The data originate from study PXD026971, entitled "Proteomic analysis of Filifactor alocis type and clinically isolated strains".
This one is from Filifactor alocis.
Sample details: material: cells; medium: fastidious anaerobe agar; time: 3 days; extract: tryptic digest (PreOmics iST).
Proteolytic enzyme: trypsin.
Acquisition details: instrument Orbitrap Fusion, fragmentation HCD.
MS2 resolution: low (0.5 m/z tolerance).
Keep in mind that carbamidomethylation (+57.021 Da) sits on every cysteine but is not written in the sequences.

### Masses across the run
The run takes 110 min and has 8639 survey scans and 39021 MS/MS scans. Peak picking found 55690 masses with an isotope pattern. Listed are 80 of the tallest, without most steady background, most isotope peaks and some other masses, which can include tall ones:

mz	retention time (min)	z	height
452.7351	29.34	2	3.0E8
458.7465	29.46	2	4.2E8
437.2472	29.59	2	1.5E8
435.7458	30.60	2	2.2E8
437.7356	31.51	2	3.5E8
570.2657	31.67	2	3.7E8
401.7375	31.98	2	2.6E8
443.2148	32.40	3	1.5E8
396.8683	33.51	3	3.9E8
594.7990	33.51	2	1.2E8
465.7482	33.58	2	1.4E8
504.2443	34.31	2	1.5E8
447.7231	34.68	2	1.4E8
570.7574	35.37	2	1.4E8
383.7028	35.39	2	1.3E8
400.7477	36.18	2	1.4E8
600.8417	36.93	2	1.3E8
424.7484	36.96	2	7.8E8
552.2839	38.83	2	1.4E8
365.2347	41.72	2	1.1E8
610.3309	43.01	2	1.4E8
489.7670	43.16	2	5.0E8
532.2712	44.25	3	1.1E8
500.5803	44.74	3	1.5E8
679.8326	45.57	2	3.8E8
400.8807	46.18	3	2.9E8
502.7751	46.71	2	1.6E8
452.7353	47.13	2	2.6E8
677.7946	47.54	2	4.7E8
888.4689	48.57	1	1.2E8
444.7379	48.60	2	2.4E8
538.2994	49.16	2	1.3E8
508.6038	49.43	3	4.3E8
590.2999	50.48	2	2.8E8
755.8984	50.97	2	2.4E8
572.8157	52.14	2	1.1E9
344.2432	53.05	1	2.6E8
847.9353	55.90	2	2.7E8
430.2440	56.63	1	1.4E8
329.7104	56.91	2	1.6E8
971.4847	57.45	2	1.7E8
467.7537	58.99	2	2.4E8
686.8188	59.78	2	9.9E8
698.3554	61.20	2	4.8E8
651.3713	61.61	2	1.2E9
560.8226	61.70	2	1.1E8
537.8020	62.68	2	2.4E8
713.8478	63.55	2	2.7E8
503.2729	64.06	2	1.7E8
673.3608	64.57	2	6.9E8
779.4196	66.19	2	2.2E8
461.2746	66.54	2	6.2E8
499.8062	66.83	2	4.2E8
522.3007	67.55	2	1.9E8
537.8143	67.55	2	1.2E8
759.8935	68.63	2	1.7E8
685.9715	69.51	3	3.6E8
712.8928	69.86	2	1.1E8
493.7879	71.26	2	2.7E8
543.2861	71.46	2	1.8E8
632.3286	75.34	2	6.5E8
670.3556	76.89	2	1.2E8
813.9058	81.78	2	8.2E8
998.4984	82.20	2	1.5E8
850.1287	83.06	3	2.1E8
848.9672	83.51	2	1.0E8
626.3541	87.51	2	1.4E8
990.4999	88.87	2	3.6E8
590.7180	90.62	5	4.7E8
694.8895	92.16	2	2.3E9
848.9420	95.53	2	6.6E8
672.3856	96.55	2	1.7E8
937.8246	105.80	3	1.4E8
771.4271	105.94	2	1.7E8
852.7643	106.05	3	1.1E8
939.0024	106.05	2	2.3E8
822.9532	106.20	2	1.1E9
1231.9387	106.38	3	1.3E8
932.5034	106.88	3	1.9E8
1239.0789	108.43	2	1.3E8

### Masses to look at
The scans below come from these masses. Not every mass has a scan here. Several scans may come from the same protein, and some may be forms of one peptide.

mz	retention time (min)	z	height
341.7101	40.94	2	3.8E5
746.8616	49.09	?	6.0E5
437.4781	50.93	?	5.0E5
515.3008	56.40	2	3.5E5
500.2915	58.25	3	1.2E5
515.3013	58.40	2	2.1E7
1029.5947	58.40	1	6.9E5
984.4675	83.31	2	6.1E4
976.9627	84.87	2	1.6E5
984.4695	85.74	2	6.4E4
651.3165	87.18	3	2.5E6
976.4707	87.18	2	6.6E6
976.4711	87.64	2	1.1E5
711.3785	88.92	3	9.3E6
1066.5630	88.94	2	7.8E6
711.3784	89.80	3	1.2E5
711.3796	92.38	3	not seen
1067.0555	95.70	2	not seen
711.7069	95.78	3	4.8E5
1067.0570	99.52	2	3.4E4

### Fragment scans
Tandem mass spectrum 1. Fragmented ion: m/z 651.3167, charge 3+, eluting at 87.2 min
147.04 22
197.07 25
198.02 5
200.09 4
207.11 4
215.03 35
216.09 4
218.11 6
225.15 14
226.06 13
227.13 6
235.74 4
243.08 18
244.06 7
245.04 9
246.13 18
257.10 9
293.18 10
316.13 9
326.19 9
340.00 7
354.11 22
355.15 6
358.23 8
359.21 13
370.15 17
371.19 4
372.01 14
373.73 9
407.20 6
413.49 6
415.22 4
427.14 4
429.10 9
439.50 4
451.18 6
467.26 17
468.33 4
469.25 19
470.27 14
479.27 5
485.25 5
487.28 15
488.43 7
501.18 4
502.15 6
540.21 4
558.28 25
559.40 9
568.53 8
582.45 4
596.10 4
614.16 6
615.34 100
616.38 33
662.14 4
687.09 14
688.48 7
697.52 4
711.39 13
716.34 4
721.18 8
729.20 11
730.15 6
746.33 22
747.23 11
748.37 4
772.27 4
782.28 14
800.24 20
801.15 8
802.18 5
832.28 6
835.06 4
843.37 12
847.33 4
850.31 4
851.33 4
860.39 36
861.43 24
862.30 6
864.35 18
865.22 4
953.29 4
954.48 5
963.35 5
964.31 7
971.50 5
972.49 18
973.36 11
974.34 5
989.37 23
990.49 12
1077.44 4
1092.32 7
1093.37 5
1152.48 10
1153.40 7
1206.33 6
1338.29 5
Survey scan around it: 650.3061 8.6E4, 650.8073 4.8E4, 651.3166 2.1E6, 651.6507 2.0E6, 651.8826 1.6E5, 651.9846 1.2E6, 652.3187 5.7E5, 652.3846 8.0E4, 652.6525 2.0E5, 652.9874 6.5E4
Potential peptides:
1. EIELEDAYENMGAQLVK: very high, 99%
Protein: Chaperonin GroEL (groEL, D6GT67)
Annotation:
y1: 147.04
a2: 215.03
b2-H2O: 225.15
b2: 243.08
y2: 246.13
b3-H2O: 354.11
b3-H2O iso1: 355.15
y3: 359.21
b3: 372.01
y7(2+): 373.73
b4-H2O: 467.26
b4-H2O iso1: 468.33
y4-H2O: 469.25
b4: 485.25
y4: 487.28
y5: 558.28
y5 iso1: 559.40
b5: 614.16
y6: 615.34
y6 iso1: 616.38
b6: 729.20
b6 iso1: 730.15
y7: 746.33
y7 iso1: 747.23
a7: 772.27
b7: 800.24
b7 iso1: 801.15
y8-NH3: 843.37
y8: 860.39
y8 iso1: 861.43
b8: 963.35
y9: 989.37
y9 iso1: 990.49
b9: 1092.32
b9 iso1: 1093.37
y10: 1152.48
y10 iso1: 1153.40

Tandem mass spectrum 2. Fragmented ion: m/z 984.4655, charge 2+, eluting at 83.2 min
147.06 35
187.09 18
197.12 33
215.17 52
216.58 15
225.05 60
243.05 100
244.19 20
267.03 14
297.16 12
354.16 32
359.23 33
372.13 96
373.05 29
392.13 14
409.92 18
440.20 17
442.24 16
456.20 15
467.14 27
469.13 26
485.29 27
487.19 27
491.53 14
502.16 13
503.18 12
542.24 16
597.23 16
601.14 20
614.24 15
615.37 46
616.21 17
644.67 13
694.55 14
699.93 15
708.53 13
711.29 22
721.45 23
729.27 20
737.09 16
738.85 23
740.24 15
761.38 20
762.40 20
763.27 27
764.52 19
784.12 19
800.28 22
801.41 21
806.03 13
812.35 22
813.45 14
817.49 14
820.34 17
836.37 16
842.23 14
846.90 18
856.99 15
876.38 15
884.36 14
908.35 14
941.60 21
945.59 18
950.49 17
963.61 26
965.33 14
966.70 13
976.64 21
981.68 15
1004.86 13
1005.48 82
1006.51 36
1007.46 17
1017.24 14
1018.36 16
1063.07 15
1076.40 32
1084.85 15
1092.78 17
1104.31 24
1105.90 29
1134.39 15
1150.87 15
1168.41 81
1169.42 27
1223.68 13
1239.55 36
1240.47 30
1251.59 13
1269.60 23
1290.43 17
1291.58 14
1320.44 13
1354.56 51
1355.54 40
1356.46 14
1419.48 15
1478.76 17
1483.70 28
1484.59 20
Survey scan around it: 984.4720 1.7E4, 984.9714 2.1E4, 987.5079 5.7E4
Against scan 1, this peptide measures about 15.99 Da heavier. Shared peaks include that scan's b4, b5, b6, b7, y1, y3, y4 and y6. Shifted by that mass: scan 1's y7 to 762.40, y8 to 876.38, y9 to 1005.48, y10 to 1168.41.
Potential peptides:
1. EIELEDAYENM(ox)GAQLVK: very high, 99%
Protein: Chaperonin GroEL (groEL, D6GT67)
Annotation:
y1: 147.06
a2: 215.17
b2-H2O: 225.05
b2: 243.05
b3-H2O: 354.16
y3: 359.23
b3: 372.13
b3 iso1: 373.05
b4-H2O: 467.14
b4: 485.29
y4: 487.19
y6-H2O or b5-NH3: 597.23
b5: 614.24
y6: 615.37
y6 iso1: 616.21
b6-H2O: 711.29
b6: 729.27
y7: 762.40
b7: 800.28
y8: 876.38
y9: 1005.48
y9 iso1: 1006.51
y10: 1168.41
y10 iso1: 1169.42
y11: 1239.55
y11 iso1: 1240.47
y12: 1354.56
y12 iso1: 1355.54
y13: 1483.70
y13 iso1: 1484.59

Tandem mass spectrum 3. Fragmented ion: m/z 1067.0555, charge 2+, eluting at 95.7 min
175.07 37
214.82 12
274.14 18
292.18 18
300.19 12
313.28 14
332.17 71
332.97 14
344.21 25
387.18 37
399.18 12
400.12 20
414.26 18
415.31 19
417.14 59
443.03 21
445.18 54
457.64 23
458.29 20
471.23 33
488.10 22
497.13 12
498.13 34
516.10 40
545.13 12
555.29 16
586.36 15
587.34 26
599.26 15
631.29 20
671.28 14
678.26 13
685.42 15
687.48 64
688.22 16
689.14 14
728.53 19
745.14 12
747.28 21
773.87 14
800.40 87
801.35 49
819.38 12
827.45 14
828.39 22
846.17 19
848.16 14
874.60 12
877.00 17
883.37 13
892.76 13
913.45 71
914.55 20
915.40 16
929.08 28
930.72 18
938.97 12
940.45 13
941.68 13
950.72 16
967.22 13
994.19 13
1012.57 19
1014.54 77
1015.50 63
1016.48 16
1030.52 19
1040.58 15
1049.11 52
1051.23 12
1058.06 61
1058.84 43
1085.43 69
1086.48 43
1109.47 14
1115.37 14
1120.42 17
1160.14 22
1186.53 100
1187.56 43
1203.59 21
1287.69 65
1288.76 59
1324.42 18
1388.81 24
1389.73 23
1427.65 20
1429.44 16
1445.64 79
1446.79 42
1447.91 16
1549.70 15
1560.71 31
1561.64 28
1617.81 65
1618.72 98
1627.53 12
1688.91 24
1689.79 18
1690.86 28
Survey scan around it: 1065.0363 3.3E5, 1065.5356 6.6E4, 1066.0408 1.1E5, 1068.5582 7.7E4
Potential peptides:
1. TN(deam)DIAGDGTTTATLLTQAIVR: very high, 98%
Protein: Chaperonin GroEL (groEL, D6GT67)
Annotation:
y1: 175.07
y2: 274.14
b3: 332.17
y3: 387.18
a4: 417.14
b4: 445.18
y4: 458.29
a5: 488.10
b5-H2O: 498.13
b5: 516.10
a6: 545.13
y5: 586.36
y6: 687.48
b7: 688.22
b8: 745.14
y7: 800.40
y7 iso1: 801.35
b9: 846.17
y8: 913.45
y8 iso1: 914.55
y9: 1014.54
parent-H2O(2+): 1058.06
y10: 1085.43
y10 iso1: 1086.48
y11: 1186.53
y11 iso1: 1187.56
y12: 1287.69
y12 iso1: 1288.76
y13: 1388.81
y13 iso1: 1389.73
y14: 1445.64
y14 iso1: 1446.79
y15: 1560.71
y15 iso1: 1561.64
y16: 1617.81
y17: 1688.91
y17 iso1: 1689.79

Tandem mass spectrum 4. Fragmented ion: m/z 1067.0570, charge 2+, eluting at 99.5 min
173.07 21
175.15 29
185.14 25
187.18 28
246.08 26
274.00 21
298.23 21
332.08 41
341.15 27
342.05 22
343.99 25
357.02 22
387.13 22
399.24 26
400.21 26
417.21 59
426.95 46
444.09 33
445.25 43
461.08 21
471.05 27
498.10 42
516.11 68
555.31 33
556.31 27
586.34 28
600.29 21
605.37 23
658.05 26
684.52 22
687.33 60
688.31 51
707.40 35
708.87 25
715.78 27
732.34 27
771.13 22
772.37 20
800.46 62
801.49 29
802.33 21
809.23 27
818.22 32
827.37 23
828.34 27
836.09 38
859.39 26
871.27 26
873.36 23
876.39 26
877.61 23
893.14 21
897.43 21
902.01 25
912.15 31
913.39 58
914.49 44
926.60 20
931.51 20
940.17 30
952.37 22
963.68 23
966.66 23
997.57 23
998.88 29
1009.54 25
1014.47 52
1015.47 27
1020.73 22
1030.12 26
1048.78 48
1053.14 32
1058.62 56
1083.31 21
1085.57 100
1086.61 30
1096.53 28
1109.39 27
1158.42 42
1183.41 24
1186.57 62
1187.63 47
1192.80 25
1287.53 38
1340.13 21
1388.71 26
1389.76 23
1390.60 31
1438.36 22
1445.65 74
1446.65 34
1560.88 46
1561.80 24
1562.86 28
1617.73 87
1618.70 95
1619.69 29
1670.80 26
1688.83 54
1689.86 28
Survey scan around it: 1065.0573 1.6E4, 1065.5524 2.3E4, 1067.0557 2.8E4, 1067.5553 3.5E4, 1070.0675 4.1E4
Same precursor as scan 3, but 4 min later. Shared peaks include scan 3's y10, y11, y12, y13, y14, y15, y16 and y17.
Potential peptides:
1. TN(deam)DIAGDGTTTATLLTQAIVR: very high, 98%
Protein: Chaperonin GroEL (groEL, D6GT67)
Annotation:
y1: 175.15
y2: 274.00
b3: 332.08
y3: 387.13
b4-H2O: 426.95
b4: 445.25
b5-H2O: 498.10
b5: 516.11
y5: 586.34
y6: 687.33
y7: 800.46
y7 iso1: 801.49
a9: 818.22
b9-H2O: 828.34
y8: 913.39
y9-NH3: 997.57
y9: 1014.47
y9 iso1: 1015.47
y10: 1085.57
y10 iso1: 1086.61
y11: 1186.57
y11 iso1: 1187.63
y12: 1287.53
y13: 1388.71
y13 iso1: 1389.76
y14: 1445.65
y15: 1560.88
y15 iso1: 1561.80
y16: 1617.73
y16 iso1: 1618.70
y17-H2O: 1670.80
y17: 1688.83
y17 iso1: 1689.86

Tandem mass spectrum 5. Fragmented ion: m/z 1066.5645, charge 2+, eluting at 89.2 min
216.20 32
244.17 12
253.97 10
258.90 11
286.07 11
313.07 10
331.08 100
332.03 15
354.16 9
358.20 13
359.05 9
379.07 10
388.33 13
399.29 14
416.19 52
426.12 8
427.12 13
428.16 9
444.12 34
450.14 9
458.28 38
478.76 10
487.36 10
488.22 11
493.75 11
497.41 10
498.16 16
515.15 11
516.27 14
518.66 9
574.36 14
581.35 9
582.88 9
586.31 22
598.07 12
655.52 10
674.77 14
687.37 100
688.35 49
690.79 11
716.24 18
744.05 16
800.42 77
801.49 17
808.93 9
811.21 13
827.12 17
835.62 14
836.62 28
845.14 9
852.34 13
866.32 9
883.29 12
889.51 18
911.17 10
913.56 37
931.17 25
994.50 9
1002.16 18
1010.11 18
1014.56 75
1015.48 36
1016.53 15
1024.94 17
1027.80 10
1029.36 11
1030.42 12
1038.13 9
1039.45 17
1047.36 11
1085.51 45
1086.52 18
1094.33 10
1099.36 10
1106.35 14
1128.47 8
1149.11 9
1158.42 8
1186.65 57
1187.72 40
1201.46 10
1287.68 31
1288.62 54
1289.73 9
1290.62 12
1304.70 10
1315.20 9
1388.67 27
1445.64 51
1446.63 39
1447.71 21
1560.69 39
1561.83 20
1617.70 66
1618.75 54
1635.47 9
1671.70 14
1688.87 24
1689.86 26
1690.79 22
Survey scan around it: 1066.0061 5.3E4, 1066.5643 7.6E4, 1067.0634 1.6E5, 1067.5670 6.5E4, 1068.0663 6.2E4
Compared with scan 3, this peptide measures about 0.98 Da lighter. The peaks in common include scan 3's y9, y10, y11, y12, y13, y15, y16 and y17.
Potential peptides:
1. TNDIAGDGTTTATLLTQAIVR: very high, 99%
Protein: Chaperonin GroEL (groEL, D6GT67)
Annotation:
b2: 216.20
b3-H2O: 313.07
b3: 331.08
a4: 416.19
b4-H2O: 426.12
b4-NH3: 427.12
b4: 444.12
y4: 458.28
b5-NH3: 498.16
b5: 515.15
y5: 586.31
y6: 687.37
y6 iso1: 688.35
a8: 716.24
y7: 800.42
y7 iso1: 801.49
y17(2+) or b9: 845.14
y8: 913.56
y9: 1014.56
y9 iso1: 1015.48
b11-H2O: 1029.36
b11-NH3: 1030.42
b11: 1047.36
y10: 1085.51
y10 iso1: 1086.52
y11: 1186.65
y11 iso1: 1187.72
b13-H2O: 1201.46
y12: 1287.68
y13: 1388.67
b15 or y14: 1445.64
y15: 1560.69
y15 iso1: 1561.83
y16: 1617.70
y16 iso1: 1618.75
y17: 1688.87
y17 iso1: 1689.86

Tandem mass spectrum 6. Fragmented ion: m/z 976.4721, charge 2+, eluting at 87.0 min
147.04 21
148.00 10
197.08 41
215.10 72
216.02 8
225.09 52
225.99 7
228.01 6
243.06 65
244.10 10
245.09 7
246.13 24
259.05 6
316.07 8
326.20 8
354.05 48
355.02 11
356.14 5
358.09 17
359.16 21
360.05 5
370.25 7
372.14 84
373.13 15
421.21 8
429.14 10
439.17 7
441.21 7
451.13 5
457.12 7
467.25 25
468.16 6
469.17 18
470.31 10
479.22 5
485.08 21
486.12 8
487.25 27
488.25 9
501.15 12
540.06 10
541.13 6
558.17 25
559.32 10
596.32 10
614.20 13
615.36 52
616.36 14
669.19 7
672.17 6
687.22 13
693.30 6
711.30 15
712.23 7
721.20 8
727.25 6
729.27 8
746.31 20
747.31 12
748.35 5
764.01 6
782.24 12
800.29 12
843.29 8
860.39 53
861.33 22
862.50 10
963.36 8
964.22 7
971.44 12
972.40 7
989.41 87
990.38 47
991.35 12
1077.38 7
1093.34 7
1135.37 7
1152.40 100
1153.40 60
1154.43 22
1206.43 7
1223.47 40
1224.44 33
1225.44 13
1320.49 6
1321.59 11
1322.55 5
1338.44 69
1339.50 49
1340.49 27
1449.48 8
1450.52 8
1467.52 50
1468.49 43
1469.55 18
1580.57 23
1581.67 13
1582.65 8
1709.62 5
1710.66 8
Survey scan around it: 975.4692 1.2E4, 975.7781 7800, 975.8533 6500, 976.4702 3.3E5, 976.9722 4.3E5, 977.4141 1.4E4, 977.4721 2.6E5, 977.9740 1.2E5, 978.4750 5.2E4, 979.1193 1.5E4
The same neutral mass as scan 1, in a different charge state and at about the same time. The peaks in common include scan 1's y3, y4, y5, y6, y7, y8, y9 and y10.
Potential peptides:
1. EIELEDAYENMGAQLVK: very high, 99%
Protein: Chaperonin GroEL (groEL, D6GT67)
Annotation:
y1: 147.04
a2: 215.10
b2-H2O: 225.09
y2-H2O: 228.01
b2: 243.06
y2: 246.13
b3-H2O: 354.05
b3-H2O iso1: 355.02
y3: 359.16
y3 iso1: 360.05
b3: 372.14
b3 iso1: 373.13
a4: 457.12
b4-H2O: 467.25
b4-H2O iso1: 468.16
y4-H2O: 469.17
b4: 485.08
b4 iso1: 486.12
y4: 487.25
y4 iso1: 488.25
y5: 558.17
y5 iso1: 559.32
b5-H2O: 596.32
b5: 614.20
y6: 615.36
y6 iso1: 616.36
b6-H2O: 711.30
b6-H2O iso1: 712.23
y7: 746.31
y7 iso1: 747.31
b7-H2O: 782.24
b7: 800.29
y8-NH3: 843.29
y8: 860.39
y8 iso1: 861.33
b8: 963.36
y9-H2O: 971.44
y9: 989.41
y9 iso1: 990.38
y10-NH3: 1135.37
y10: 1152.40
y10 iso1: 1153.40
b10: 1206.43
y11: 1223.47
y11 iso1: 1224.44
y12-NH3: 1321.59
y12-NH3 iso1: 1322.55
y12: 1338.44
y12 iso1: 1339.50
y13-H2O: 1449.48
y13-H2O iso1: 1450.52
y13: 1467.52
y13 iso1: 1468.49
y14: 1580.57
y14 iso1: 1581.67
y15: 1709.62

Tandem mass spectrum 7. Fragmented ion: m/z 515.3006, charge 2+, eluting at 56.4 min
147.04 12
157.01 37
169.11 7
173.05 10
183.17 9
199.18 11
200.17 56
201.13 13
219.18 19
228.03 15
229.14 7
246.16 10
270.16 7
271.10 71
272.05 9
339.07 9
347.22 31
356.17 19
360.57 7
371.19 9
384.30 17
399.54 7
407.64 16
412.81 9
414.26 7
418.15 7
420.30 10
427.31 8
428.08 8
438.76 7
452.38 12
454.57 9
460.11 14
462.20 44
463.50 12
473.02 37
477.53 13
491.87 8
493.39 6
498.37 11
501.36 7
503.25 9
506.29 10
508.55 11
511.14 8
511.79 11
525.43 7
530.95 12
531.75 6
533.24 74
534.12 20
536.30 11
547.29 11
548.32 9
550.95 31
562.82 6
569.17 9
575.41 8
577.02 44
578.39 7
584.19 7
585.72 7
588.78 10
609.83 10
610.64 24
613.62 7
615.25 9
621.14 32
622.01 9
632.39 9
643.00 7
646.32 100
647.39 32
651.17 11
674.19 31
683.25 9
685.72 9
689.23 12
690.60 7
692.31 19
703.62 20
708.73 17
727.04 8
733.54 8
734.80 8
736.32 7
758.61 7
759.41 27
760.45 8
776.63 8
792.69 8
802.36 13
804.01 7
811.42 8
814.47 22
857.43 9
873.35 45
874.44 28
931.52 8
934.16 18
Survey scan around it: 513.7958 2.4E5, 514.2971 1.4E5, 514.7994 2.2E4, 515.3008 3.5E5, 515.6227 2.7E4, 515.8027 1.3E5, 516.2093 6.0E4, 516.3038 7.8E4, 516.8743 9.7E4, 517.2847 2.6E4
Potential peptides:
1. GVNILADTVK: very high, 99%
Protein: Chaperonin GroEL (groEL, D6GT67)
Annotation:
y1: 147.04
b2: 157.01
y2: 246.16
b3: 271.10
y3: 347.22
a4: 356.17
b4: 384.30
y4: 462.20
parent-H2O(2+): 506.29
y5: 533.24
y5 iso1: 534.12
y6: 646.32
y6 iso1: 647.39
b7: 683.25
y7: 759.41
y7 iso1: 760.45
y8: 873.35
y8 iso1: 874.44

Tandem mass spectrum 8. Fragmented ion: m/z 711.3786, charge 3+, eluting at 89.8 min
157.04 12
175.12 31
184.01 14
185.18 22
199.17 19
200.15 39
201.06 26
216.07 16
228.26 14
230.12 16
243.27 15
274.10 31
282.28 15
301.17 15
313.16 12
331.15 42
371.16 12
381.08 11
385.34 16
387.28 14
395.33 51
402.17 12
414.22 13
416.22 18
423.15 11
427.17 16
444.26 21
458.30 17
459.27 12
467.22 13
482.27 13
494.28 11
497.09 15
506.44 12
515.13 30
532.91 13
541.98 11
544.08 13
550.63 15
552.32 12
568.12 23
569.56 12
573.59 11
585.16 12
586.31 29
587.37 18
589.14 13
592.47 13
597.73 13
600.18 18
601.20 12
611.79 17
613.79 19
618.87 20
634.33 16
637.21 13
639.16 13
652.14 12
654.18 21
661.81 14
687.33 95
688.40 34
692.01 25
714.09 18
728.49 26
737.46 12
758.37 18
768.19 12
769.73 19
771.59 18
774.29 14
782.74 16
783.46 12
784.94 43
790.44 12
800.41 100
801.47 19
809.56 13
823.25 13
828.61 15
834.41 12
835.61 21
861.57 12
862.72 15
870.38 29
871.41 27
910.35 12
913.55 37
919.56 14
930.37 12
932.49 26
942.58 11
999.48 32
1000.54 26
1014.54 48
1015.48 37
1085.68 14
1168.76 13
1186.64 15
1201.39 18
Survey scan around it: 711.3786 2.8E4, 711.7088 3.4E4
Same neutral mass as scan 5, at another charge. Recurring here: scan 5's y4, y5, y6, y7, y8, y9, y10 and y11.
Potential peptides:
1. TNDIAGDGTTTATLLTQAIVR: very high, 99%
Protein: Chaperonin GroEL (groEL, D6GT67)
Annotation:
y1-H2O: 157.04
y1: 175.12
b2: 216.07
y2: 274.10
b3: 331.15
y3: 387.28
y4: 458.30
b5 or b11-H2O(2+): 515.13
y5: 586.31
y6: 687.33
y6 iso1: 688.40
y7: 800.41
y7 iso1: 801.47
y16(2+): 809.56
y8: 913.55
y9: 1014.54
y9 iso1: 1015.48
y10: 1085.68
y11: 1186.64

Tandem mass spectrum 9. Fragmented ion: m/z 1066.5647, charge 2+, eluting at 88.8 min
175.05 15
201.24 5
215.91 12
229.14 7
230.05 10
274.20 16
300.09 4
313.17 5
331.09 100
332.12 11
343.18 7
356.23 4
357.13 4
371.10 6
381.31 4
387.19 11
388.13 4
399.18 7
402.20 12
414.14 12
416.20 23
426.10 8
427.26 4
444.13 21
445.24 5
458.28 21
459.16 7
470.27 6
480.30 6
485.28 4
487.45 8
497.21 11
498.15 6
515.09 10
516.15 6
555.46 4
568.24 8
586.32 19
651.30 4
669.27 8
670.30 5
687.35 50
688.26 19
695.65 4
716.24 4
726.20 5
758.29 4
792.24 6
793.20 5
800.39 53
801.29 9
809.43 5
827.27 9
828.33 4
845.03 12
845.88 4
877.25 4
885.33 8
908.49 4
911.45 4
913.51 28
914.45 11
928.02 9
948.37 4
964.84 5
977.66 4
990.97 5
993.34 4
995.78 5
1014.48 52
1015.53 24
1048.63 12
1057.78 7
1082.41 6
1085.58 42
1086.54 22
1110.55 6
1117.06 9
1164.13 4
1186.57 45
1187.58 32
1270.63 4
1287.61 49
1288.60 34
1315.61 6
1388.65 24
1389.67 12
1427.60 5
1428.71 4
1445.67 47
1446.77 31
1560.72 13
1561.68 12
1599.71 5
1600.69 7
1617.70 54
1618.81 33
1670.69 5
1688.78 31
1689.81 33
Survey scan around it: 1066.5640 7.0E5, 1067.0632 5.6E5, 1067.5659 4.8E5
Same precursor as scan 5 and at about the same time. Shared peaks include scan 5's y9, y10, y11, y12, y13, y15, y16 and y17.
Potential peptides:
1. TNDIAGDGTTTATLLTQAIVR: very high, 99%
Protein: Chaperonin GroEL (groEL, D6GT67)
Annotation:
y1: 175.05
b2: 215.91
y2: 274.20
b3-H2O: 313.17
b3: 331.09
y3: 387.19
y3 iso1: 388.13
a4: 416.20
b4-H2O: 426.10
b4: 444.13
b4 iso1: 445.24
y4: 458.28
y4 iso1: 459.16
b5-H2O: 497.21
b5: 515.09
y5-H2O: 568.24
y5: 586.32
b7-H2O or y6-H2O: 669.27
y6: 687.35
y6 iso1: 688.26
a8: 716.24
b8-H2O: 726.20
y7: 800.39
y7 iso1: 801.29
y16(2+): 809.43
b9-H2O: 827.27
y17(2+) or b9: 845.03
y8: 913.51
y8 iso1: 914.45
y9: 1014.48
y9 iso1: 1015.53
y10: 1085.58
y10 iso1: 1086.54
y11: 1186.57
y11 iso1: 1187.58
y12-NH3: 1270.63
y12: 1287.61
y12 iso1: 1288.60
b14-NH3: 1315.61
y13: 1388.65
y13 iso1: 1389.67
y14 or b15: 1445.67
y15: 1560.72
y15 iso1: 1561.68
y16-H2O: 1599.71
y16-NH3: 1600.69
y16: 1617.70
y16 iso1: 1618.81
y17-H2O: 1670.69
y17: 1688.78
y17 iso1: 1689.81

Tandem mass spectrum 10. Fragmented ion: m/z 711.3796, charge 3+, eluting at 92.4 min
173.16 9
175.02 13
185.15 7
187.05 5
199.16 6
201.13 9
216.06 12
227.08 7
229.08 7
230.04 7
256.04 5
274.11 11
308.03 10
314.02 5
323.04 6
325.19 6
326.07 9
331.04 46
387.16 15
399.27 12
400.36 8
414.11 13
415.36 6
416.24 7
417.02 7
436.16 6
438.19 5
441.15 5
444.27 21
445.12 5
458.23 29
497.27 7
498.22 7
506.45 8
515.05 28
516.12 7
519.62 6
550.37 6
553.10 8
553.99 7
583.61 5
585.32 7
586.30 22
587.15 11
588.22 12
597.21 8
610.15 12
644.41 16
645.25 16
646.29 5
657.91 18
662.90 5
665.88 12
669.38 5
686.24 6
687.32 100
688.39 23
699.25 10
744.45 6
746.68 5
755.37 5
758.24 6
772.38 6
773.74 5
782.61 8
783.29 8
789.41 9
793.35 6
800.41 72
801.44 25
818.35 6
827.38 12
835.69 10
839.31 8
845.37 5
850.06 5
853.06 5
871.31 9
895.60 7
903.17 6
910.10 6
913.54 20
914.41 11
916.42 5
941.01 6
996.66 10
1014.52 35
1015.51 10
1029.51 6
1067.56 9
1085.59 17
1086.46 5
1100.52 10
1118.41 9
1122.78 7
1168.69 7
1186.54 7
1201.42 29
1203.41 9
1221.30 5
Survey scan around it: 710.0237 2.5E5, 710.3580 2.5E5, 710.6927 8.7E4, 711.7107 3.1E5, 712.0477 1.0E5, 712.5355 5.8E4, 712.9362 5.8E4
Same neutral mass as scan 9, at another charge, but 4 min later. Recurring here: that scan's y4, y5, y6, y7, y8, y9, y10 and y11.
Potential peptides:
1. TNDIAGDGTTTATLLTQAIVR: very high, 99%
Protein: Chaperonin GroEL (groEL, D6GT67)
Annotation:
y1: 175.02
b2: 216.06
y2: 274.11
b3-NH3: 314.02
b3: 331.04
y3: 387.16
b4: 444.27
b4 iso1: 445.12
y4: 458.23
b5 or b11-H2O(2+): 515.05
y5: 586.30
y5 iso1: 587.15
b13(2+): 610.15
y12(2+): 644.41
b14-H2O(2+): 657.91
y6-H2O: 669.38
y6: 687.32
y6 iso1: 688.39
y7: 800.41
y7 iso1: 801.44
y8: 913.54
y8 iso1: 914.41
y9: 1014.52
y9 iso1: 1015.51
y10-H2O: 1067.56
y10: 1085.59
y10 iso1: 1086.46
b12: 1118.41
y11: 1186.54
b13-H2O: 1201.42

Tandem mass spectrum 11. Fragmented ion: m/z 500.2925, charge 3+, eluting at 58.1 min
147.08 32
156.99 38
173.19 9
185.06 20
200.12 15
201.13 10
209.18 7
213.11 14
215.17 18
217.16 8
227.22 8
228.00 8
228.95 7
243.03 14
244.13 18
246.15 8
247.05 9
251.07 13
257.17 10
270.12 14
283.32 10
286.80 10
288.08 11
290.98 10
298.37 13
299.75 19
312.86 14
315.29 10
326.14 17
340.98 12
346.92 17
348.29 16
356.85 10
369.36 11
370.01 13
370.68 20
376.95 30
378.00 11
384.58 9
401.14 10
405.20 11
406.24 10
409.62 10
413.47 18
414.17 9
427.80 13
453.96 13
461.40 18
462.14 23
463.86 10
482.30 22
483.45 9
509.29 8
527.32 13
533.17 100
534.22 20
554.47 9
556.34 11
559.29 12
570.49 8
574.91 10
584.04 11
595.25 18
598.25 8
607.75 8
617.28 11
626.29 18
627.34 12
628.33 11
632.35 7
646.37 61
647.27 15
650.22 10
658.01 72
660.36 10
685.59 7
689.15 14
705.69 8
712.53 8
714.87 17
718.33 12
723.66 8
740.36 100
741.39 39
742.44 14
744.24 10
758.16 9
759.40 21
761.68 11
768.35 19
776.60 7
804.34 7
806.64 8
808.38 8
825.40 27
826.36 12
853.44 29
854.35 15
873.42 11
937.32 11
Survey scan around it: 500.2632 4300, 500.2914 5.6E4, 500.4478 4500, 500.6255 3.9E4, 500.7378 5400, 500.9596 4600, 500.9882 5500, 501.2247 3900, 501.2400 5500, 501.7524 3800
Relative to scan 7, the neutral mass is about 469.27 Da heavier. The peaks in common include scan 7's y1, y2, y4, y5, y6, y7 and y8. Shifted by that mass: that scan's b2 to 626.29 (b6 here), b3 to 740.36 (b7 here), b4 to 853.44 (b8 here).
Potential peptides:
1. ALERGVNILADTVK: very high, 99%
Protein: Chaperonin GroEL (groEL, D6GT67)
Annotation:
y1: 147.08
a2: 156.99
b2: 185.06
y2: 246.15
b7(2+): 370.68
y4: 462.14
b5: 527.32
y5: 533.17
y5 iso1: 534.22
b6: 626.29
y6: 646.37
y6 iso1: 647.27
y12(2+): 658.01
b7: 740.36
b7 iso1: 741.39
y7: 759.40
b8: 853.44
b8 iso1: 854.35
y8: 873.42

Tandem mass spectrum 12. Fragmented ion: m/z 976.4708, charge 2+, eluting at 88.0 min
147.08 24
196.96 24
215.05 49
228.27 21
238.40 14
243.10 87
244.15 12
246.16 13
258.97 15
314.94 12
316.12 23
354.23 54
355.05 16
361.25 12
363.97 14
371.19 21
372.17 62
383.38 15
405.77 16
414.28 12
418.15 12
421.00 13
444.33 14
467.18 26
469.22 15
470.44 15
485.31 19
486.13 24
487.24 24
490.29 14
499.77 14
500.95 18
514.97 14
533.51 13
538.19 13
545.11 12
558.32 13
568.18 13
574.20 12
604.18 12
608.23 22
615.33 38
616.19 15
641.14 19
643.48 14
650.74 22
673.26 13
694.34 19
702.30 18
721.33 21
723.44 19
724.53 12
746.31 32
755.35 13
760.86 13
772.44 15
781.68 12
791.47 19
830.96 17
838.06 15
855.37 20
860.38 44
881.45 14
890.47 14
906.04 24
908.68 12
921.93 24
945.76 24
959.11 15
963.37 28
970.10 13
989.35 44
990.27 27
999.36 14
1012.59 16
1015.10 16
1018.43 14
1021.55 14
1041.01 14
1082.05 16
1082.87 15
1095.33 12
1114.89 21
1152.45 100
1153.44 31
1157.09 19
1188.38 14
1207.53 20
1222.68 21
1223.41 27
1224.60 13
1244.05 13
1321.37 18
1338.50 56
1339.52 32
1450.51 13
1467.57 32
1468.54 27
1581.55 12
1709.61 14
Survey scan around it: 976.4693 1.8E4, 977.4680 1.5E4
Same neutral mass as scan 1, in a different charge state. The peaks in common include that scan's y2, y4, y5, y6, y7, y8, y9 and y10.
Potential peptides:
1. EIELEDAYENMGAQLVK: very high, 99%
Protein: Chaperonin GroEL (groEL, D6GT67)
Annotation:
y1: 147.08
a2: 215.05
b2: 243.10
y2: 246.16
b3-H2O: 354.23
b3-H2O iso1: 355.05
b3: 372.17
b4-H2O: 467.18
y4-H2O: 469.22
b4: 485.31
y4: 487.24
y5: 558.32
y6: 615.33
y6 iso1: 616.19
y7: 746.31
y15(2+): 855.37
y8: 860.38
b8: 963.37
y9: 989.35
y9 iso1: 990.27
y10: 1152.45
y10 iso1: 1153.44
b10-H2O: 1188.38
y11: 1223.41
y11 iso1: 1224.60
y12: 1338.50
y12 iso1: 1339.52
y13: 1467.57
y13 iso1: 1468.54
y15: 1709.61

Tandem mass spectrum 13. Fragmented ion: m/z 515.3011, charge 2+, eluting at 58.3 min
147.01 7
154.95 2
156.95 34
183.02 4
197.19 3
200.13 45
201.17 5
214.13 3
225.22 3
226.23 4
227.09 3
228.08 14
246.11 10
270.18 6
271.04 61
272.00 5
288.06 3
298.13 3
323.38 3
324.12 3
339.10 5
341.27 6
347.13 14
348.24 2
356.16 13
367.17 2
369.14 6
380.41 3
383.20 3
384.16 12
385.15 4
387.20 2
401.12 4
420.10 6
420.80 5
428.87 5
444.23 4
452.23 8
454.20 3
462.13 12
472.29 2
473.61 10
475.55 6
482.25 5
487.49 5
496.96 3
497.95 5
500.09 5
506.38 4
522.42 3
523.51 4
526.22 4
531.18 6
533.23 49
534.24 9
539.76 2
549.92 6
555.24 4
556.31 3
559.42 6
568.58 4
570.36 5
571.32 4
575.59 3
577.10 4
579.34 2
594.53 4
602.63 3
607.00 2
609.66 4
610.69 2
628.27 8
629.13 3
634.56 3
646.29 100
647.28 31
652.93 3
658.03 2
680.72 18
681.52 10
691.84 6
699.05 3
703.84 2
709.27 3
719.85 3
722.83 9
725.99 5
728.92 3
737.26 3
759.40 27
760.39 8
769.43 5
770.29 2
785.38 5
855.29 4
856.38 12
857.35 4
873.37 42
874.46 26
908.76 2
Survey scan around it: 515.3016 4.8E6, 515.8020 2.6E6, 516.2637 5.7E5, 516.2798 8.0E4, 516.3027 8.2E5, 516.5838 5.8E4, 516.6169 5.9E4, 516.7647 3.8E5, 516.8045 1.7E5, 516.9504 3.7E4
The same precursor as scan 7, but 2 min later. Recurring here: scan 7's y1, y2, y3, y4, y5, y6, y7 and y8.
Potential peptides:
1. GVNILADTVK: very high, 99%
Protein: Chaperonin GroEL (groEL, D6GT67)
Annotation:
y1: 147.01
b2: 156.95
y2-H2O: 228.08
y2: 246.11
b3: 271.04
y3: 347.13
a4: 356.16
b4-NH3: 367.17
b4: 384.16
b4 iso1: 385.15
y4: 462.13
y5: 533.23
y5 iso1: 534.24
y6-H2O: 628.27
y6-H2O iso1: 629.13
y6: 646.29
y6 iso1: 647.28
y7: 759.40
y7 iso1: 760.39
y8-NH3: 856.38
y8-NH3 iso1: 857.35
y8: 873.37
y8 iso1: 874.46

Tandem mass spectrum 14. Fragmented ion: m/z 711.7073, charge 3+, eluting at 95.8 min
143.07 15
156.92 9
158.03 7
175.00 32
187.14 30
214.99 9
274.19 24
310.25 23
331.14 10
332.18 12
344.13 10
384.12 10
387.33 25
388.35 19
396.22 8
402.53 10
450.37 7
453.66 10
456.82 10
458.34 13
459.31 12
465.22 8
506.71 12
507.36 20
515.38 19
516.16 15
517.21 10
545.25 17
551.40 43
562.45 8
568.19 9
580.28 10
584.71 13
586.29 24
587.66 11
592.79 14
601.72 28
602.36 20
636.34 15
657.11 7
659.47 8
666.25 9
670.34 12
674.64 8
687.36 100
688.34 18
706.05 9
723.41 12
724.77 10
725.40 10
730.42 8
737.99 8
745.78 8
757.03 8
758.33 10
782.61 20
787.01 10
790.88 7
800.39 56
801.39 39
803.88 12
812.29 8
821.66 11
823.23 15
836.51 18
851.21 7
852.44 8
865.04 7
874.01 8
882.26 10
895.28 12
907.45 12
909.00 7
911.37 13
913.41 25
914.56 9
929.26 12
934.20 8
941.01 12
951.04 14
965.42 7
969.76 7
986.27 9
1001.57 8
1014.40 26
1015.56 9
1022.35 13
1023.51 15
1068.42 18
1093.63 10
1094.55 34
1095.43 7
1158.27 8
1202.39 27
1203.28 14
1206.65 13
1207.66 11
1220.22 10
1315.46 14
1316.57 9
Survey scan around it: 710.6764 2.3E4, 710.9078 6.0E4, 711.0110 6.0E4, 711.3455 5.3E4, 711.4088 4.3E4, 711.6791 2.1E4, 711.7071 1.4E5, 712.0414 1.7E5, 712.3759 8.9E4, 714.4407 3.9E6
The same neutral mass as scan 4, in a different charge state, but 4 min earlier. The peaks in common include scan 4's y1, y2, y3, y5, y6, y7, y8 and y9.
Potential peptides:
1. TN(deam)DIAGDGTTTATLLTQAIVR: high, 95%
Protein: Chaperonin GroEL (groEL, D6GT67)
Annotation:
y1: 175.00
y2: 274.19
b3: 332.18
y3: 387.33
y4: 458.34
b12-H2O(2+): 551.40
y5: 586.29
y6-NH3 or b7-H2O: 670.34
y6: 687.36
y14(2+): 723.41
y7: 800.39
b18-H2O(2+): 865.04
b18(2+): 874.01
y8: 913.41
y8 iso1: 914.56
y9: 1014.40
y9 iso1: 1015.56

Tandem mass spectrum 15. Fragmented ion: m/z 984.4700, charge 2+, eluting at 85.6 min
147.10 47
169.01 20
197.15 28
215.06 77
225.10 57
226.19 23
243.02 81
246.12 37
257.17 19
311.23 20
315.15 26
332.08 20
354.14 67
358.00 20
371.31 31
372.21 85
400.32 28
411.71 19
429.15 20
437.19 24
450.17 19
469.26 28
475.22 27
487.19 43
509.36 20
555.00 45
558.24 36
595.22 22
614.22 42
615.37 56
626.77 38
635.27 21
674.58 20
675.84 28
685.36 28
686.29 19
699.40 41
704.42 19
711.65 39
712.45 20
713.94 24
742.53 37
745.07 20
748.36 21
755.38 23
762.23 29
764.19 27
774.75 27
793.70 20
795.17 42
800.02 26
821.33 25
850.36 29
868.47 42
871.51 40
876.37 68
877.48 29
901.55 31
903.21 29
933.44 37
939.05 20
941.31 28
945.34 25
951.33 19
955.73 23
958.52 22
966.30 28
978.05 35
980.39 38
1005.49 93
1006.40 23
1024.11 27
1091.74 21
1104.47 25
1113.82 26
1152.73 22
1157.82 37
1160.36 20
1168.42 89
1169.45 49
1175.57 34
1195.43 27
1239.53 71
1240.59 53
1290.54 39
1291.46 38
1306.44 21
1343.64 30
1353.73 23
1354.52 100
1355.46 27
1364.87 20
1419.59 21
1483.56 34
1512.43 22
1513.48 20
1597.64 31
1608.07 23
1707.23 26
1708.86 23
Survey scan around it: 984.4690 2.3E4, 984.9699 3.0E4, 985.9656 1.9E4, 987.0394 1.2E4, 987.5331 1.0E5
The same precursor as scan 2, but 2 min later. Recurring here: scan 2's y6, y7, y8, y9, y10, y11, y12 and y13.
Potential peptides:
1. EIELEDAYENM(ox)GAQLVK: very high, 99%
Protein: Chaperonin GroEL (groEL, D6GT67)
Annotation:
y1: 147.10
a2: 215.06
b2-H2O: 225.10
b2: 243.02
y2: 246.12
b3-H2O: 354.14
b3: 372.21
y4-H2O: 469.26
y4: 487.19
y5: 558.24
b5: 614.22
y6: 615.37
y13(2+): 742.53
y7: 762.23
y8: 876.37
y8 iso1: 877.48
b8-H2O: 945.34
y9: 1005.49
y9 iso1: 1006.40
y10: 1168.42
y10 iso1: 1169.45
y11: 1239.53
y11 iso1: 1240.59
y12: 1354.52
y12 iso1: 1355.46
y13: 1483.56

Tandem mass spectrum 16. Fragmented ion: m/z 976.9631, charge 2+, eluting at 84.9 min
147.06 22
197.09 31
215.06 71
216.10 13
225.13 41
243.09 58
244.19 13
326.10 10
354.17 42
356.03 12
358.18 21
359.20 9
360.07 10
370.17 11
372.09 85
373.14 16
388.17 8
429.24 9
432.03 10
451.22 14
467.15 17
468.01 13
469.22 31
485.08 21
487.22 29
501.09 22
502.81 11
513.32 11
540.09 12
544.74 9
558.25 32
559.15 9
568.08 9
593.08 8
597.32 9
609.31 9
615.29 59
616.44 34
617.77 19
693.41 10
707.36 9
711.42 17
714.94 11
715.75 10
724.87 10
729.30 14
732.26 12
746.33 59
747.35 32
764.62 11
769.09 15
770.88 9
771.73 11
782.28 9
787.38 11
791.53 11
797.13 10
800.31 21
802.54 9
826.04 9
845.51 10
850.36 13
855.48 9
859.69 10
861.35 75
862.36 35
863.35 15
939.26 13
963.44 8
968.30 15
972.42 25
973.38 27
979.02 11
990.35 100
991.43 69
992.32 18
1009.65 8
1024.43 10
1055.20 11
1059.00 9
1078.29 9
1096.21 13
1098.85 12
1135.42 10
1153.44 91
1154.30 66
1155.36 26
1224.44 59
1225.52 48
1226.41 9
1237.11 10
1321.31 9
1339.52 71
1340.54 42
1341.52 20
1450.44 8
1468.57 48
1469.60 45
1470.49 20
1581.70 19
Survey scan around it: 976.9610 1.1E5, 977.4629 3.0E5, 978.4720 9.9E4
Against scan 6, the neutral mass is about 0.98 Da heavier. The peaks in common include scan 6's b7, b8, y1, y3, y4, y5, y6 and y7.
Potential peptides:
1. EIELEDAYEN(deam)MGAQLVK: high, 95%
Protein: Chaperonin GroEL (groEL, D6GT67)
Annotation:
y1: 147.06
a2: 215.06
b2-H2O: 225.13
b2: 243.09
b3-H2O: 354.17
y3: 359.20
b3: 372.09
b3 iso1: 373.14
b4-H2O: 467.15
y4-H2O: 469.22
b4: 485.08
y4: 487.22
y5: 558.25
y5 iso1: 559.15
y6-H2O: 597.32
y6: 615.29
b6 or y7-NH3: 729.30
y7: 746.33
y7 iso1: 747.35
b7-H2O: 782.28
y14(2+): 791.53
b7: 800.31
y8: 861.35
y8 iso1: 862.36
b8: 963.44
y9-H2O: 972.42
y9-NH3: 973.38
y9: 990.35
y9 iso1: 991.43
y10-H2O: 1135.42
y10: 1153.44
y10 iso1: 1154.30
y11: 1224.44
y11 iso1: 1225.52
y12: 1339.52
y12 iso1: 1340.54
y13: 1468.57
y13 iso1: 1469.60
y14: 1581.70

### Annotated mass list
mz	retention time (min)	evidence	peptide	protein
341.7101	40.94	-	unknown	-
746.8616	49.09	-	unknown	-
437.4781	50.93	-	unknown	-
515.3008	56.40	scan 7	GVNILADTVK	groEL
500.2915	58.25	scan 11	ALERGVNILADTVK	groEL
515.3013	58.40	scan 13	GVNILADTVK	groEL
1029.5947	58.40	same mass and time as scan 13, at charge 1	GVNILADTVK	groEL
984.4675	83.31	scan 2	EIELEDAYENM(ox)GAQLVK	groEL
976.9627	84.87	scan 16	EIELEDAYEN(deam)MGAQLVK	groEL
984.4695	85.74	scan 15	EIELEDAYENM(ox)GAQLVK	groEL
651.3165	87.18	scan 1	EIELEDAYENMGAQLVK	groEL
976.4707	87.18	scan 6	EIELEDAYENMGAQLVK	groEL
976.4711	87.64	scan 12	EIELEDAYENMGAQLVK	groEL
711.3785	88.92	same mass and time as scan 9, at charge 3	TNDIAGDGTTTATLLTQAIVR	groEL
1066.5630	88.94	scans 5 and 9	TNDIAGDGTTTATLLTQAIVR	groEL
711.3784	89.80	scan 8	TNDIAGDGTTTATLLTQAIVR	groEL
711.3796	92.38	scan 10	TNDIAGDGTTTATLLTQAIVR	groEL
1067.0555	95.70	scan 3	TN(deam)DIAGDGTTTATLLTQAIVR	groEL
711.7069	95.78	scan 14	TN(deam)DIAGDGTTTATLLTQAIVR	groEL
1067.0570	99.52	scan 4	TN(deam)DIAGDGTTTATLLTQAIVR	groEL

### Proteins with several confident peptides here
- Scans 1, 2, 3, 4, 5, 6, 7, 8, 9, 10, 11, 12, 13, 14, 15 and 16: 4 peptides of Chaperonin GroEL (groEL, D6GT67). These scans cover residues 14-27, 58-74 and 80-100 of its 540 residues.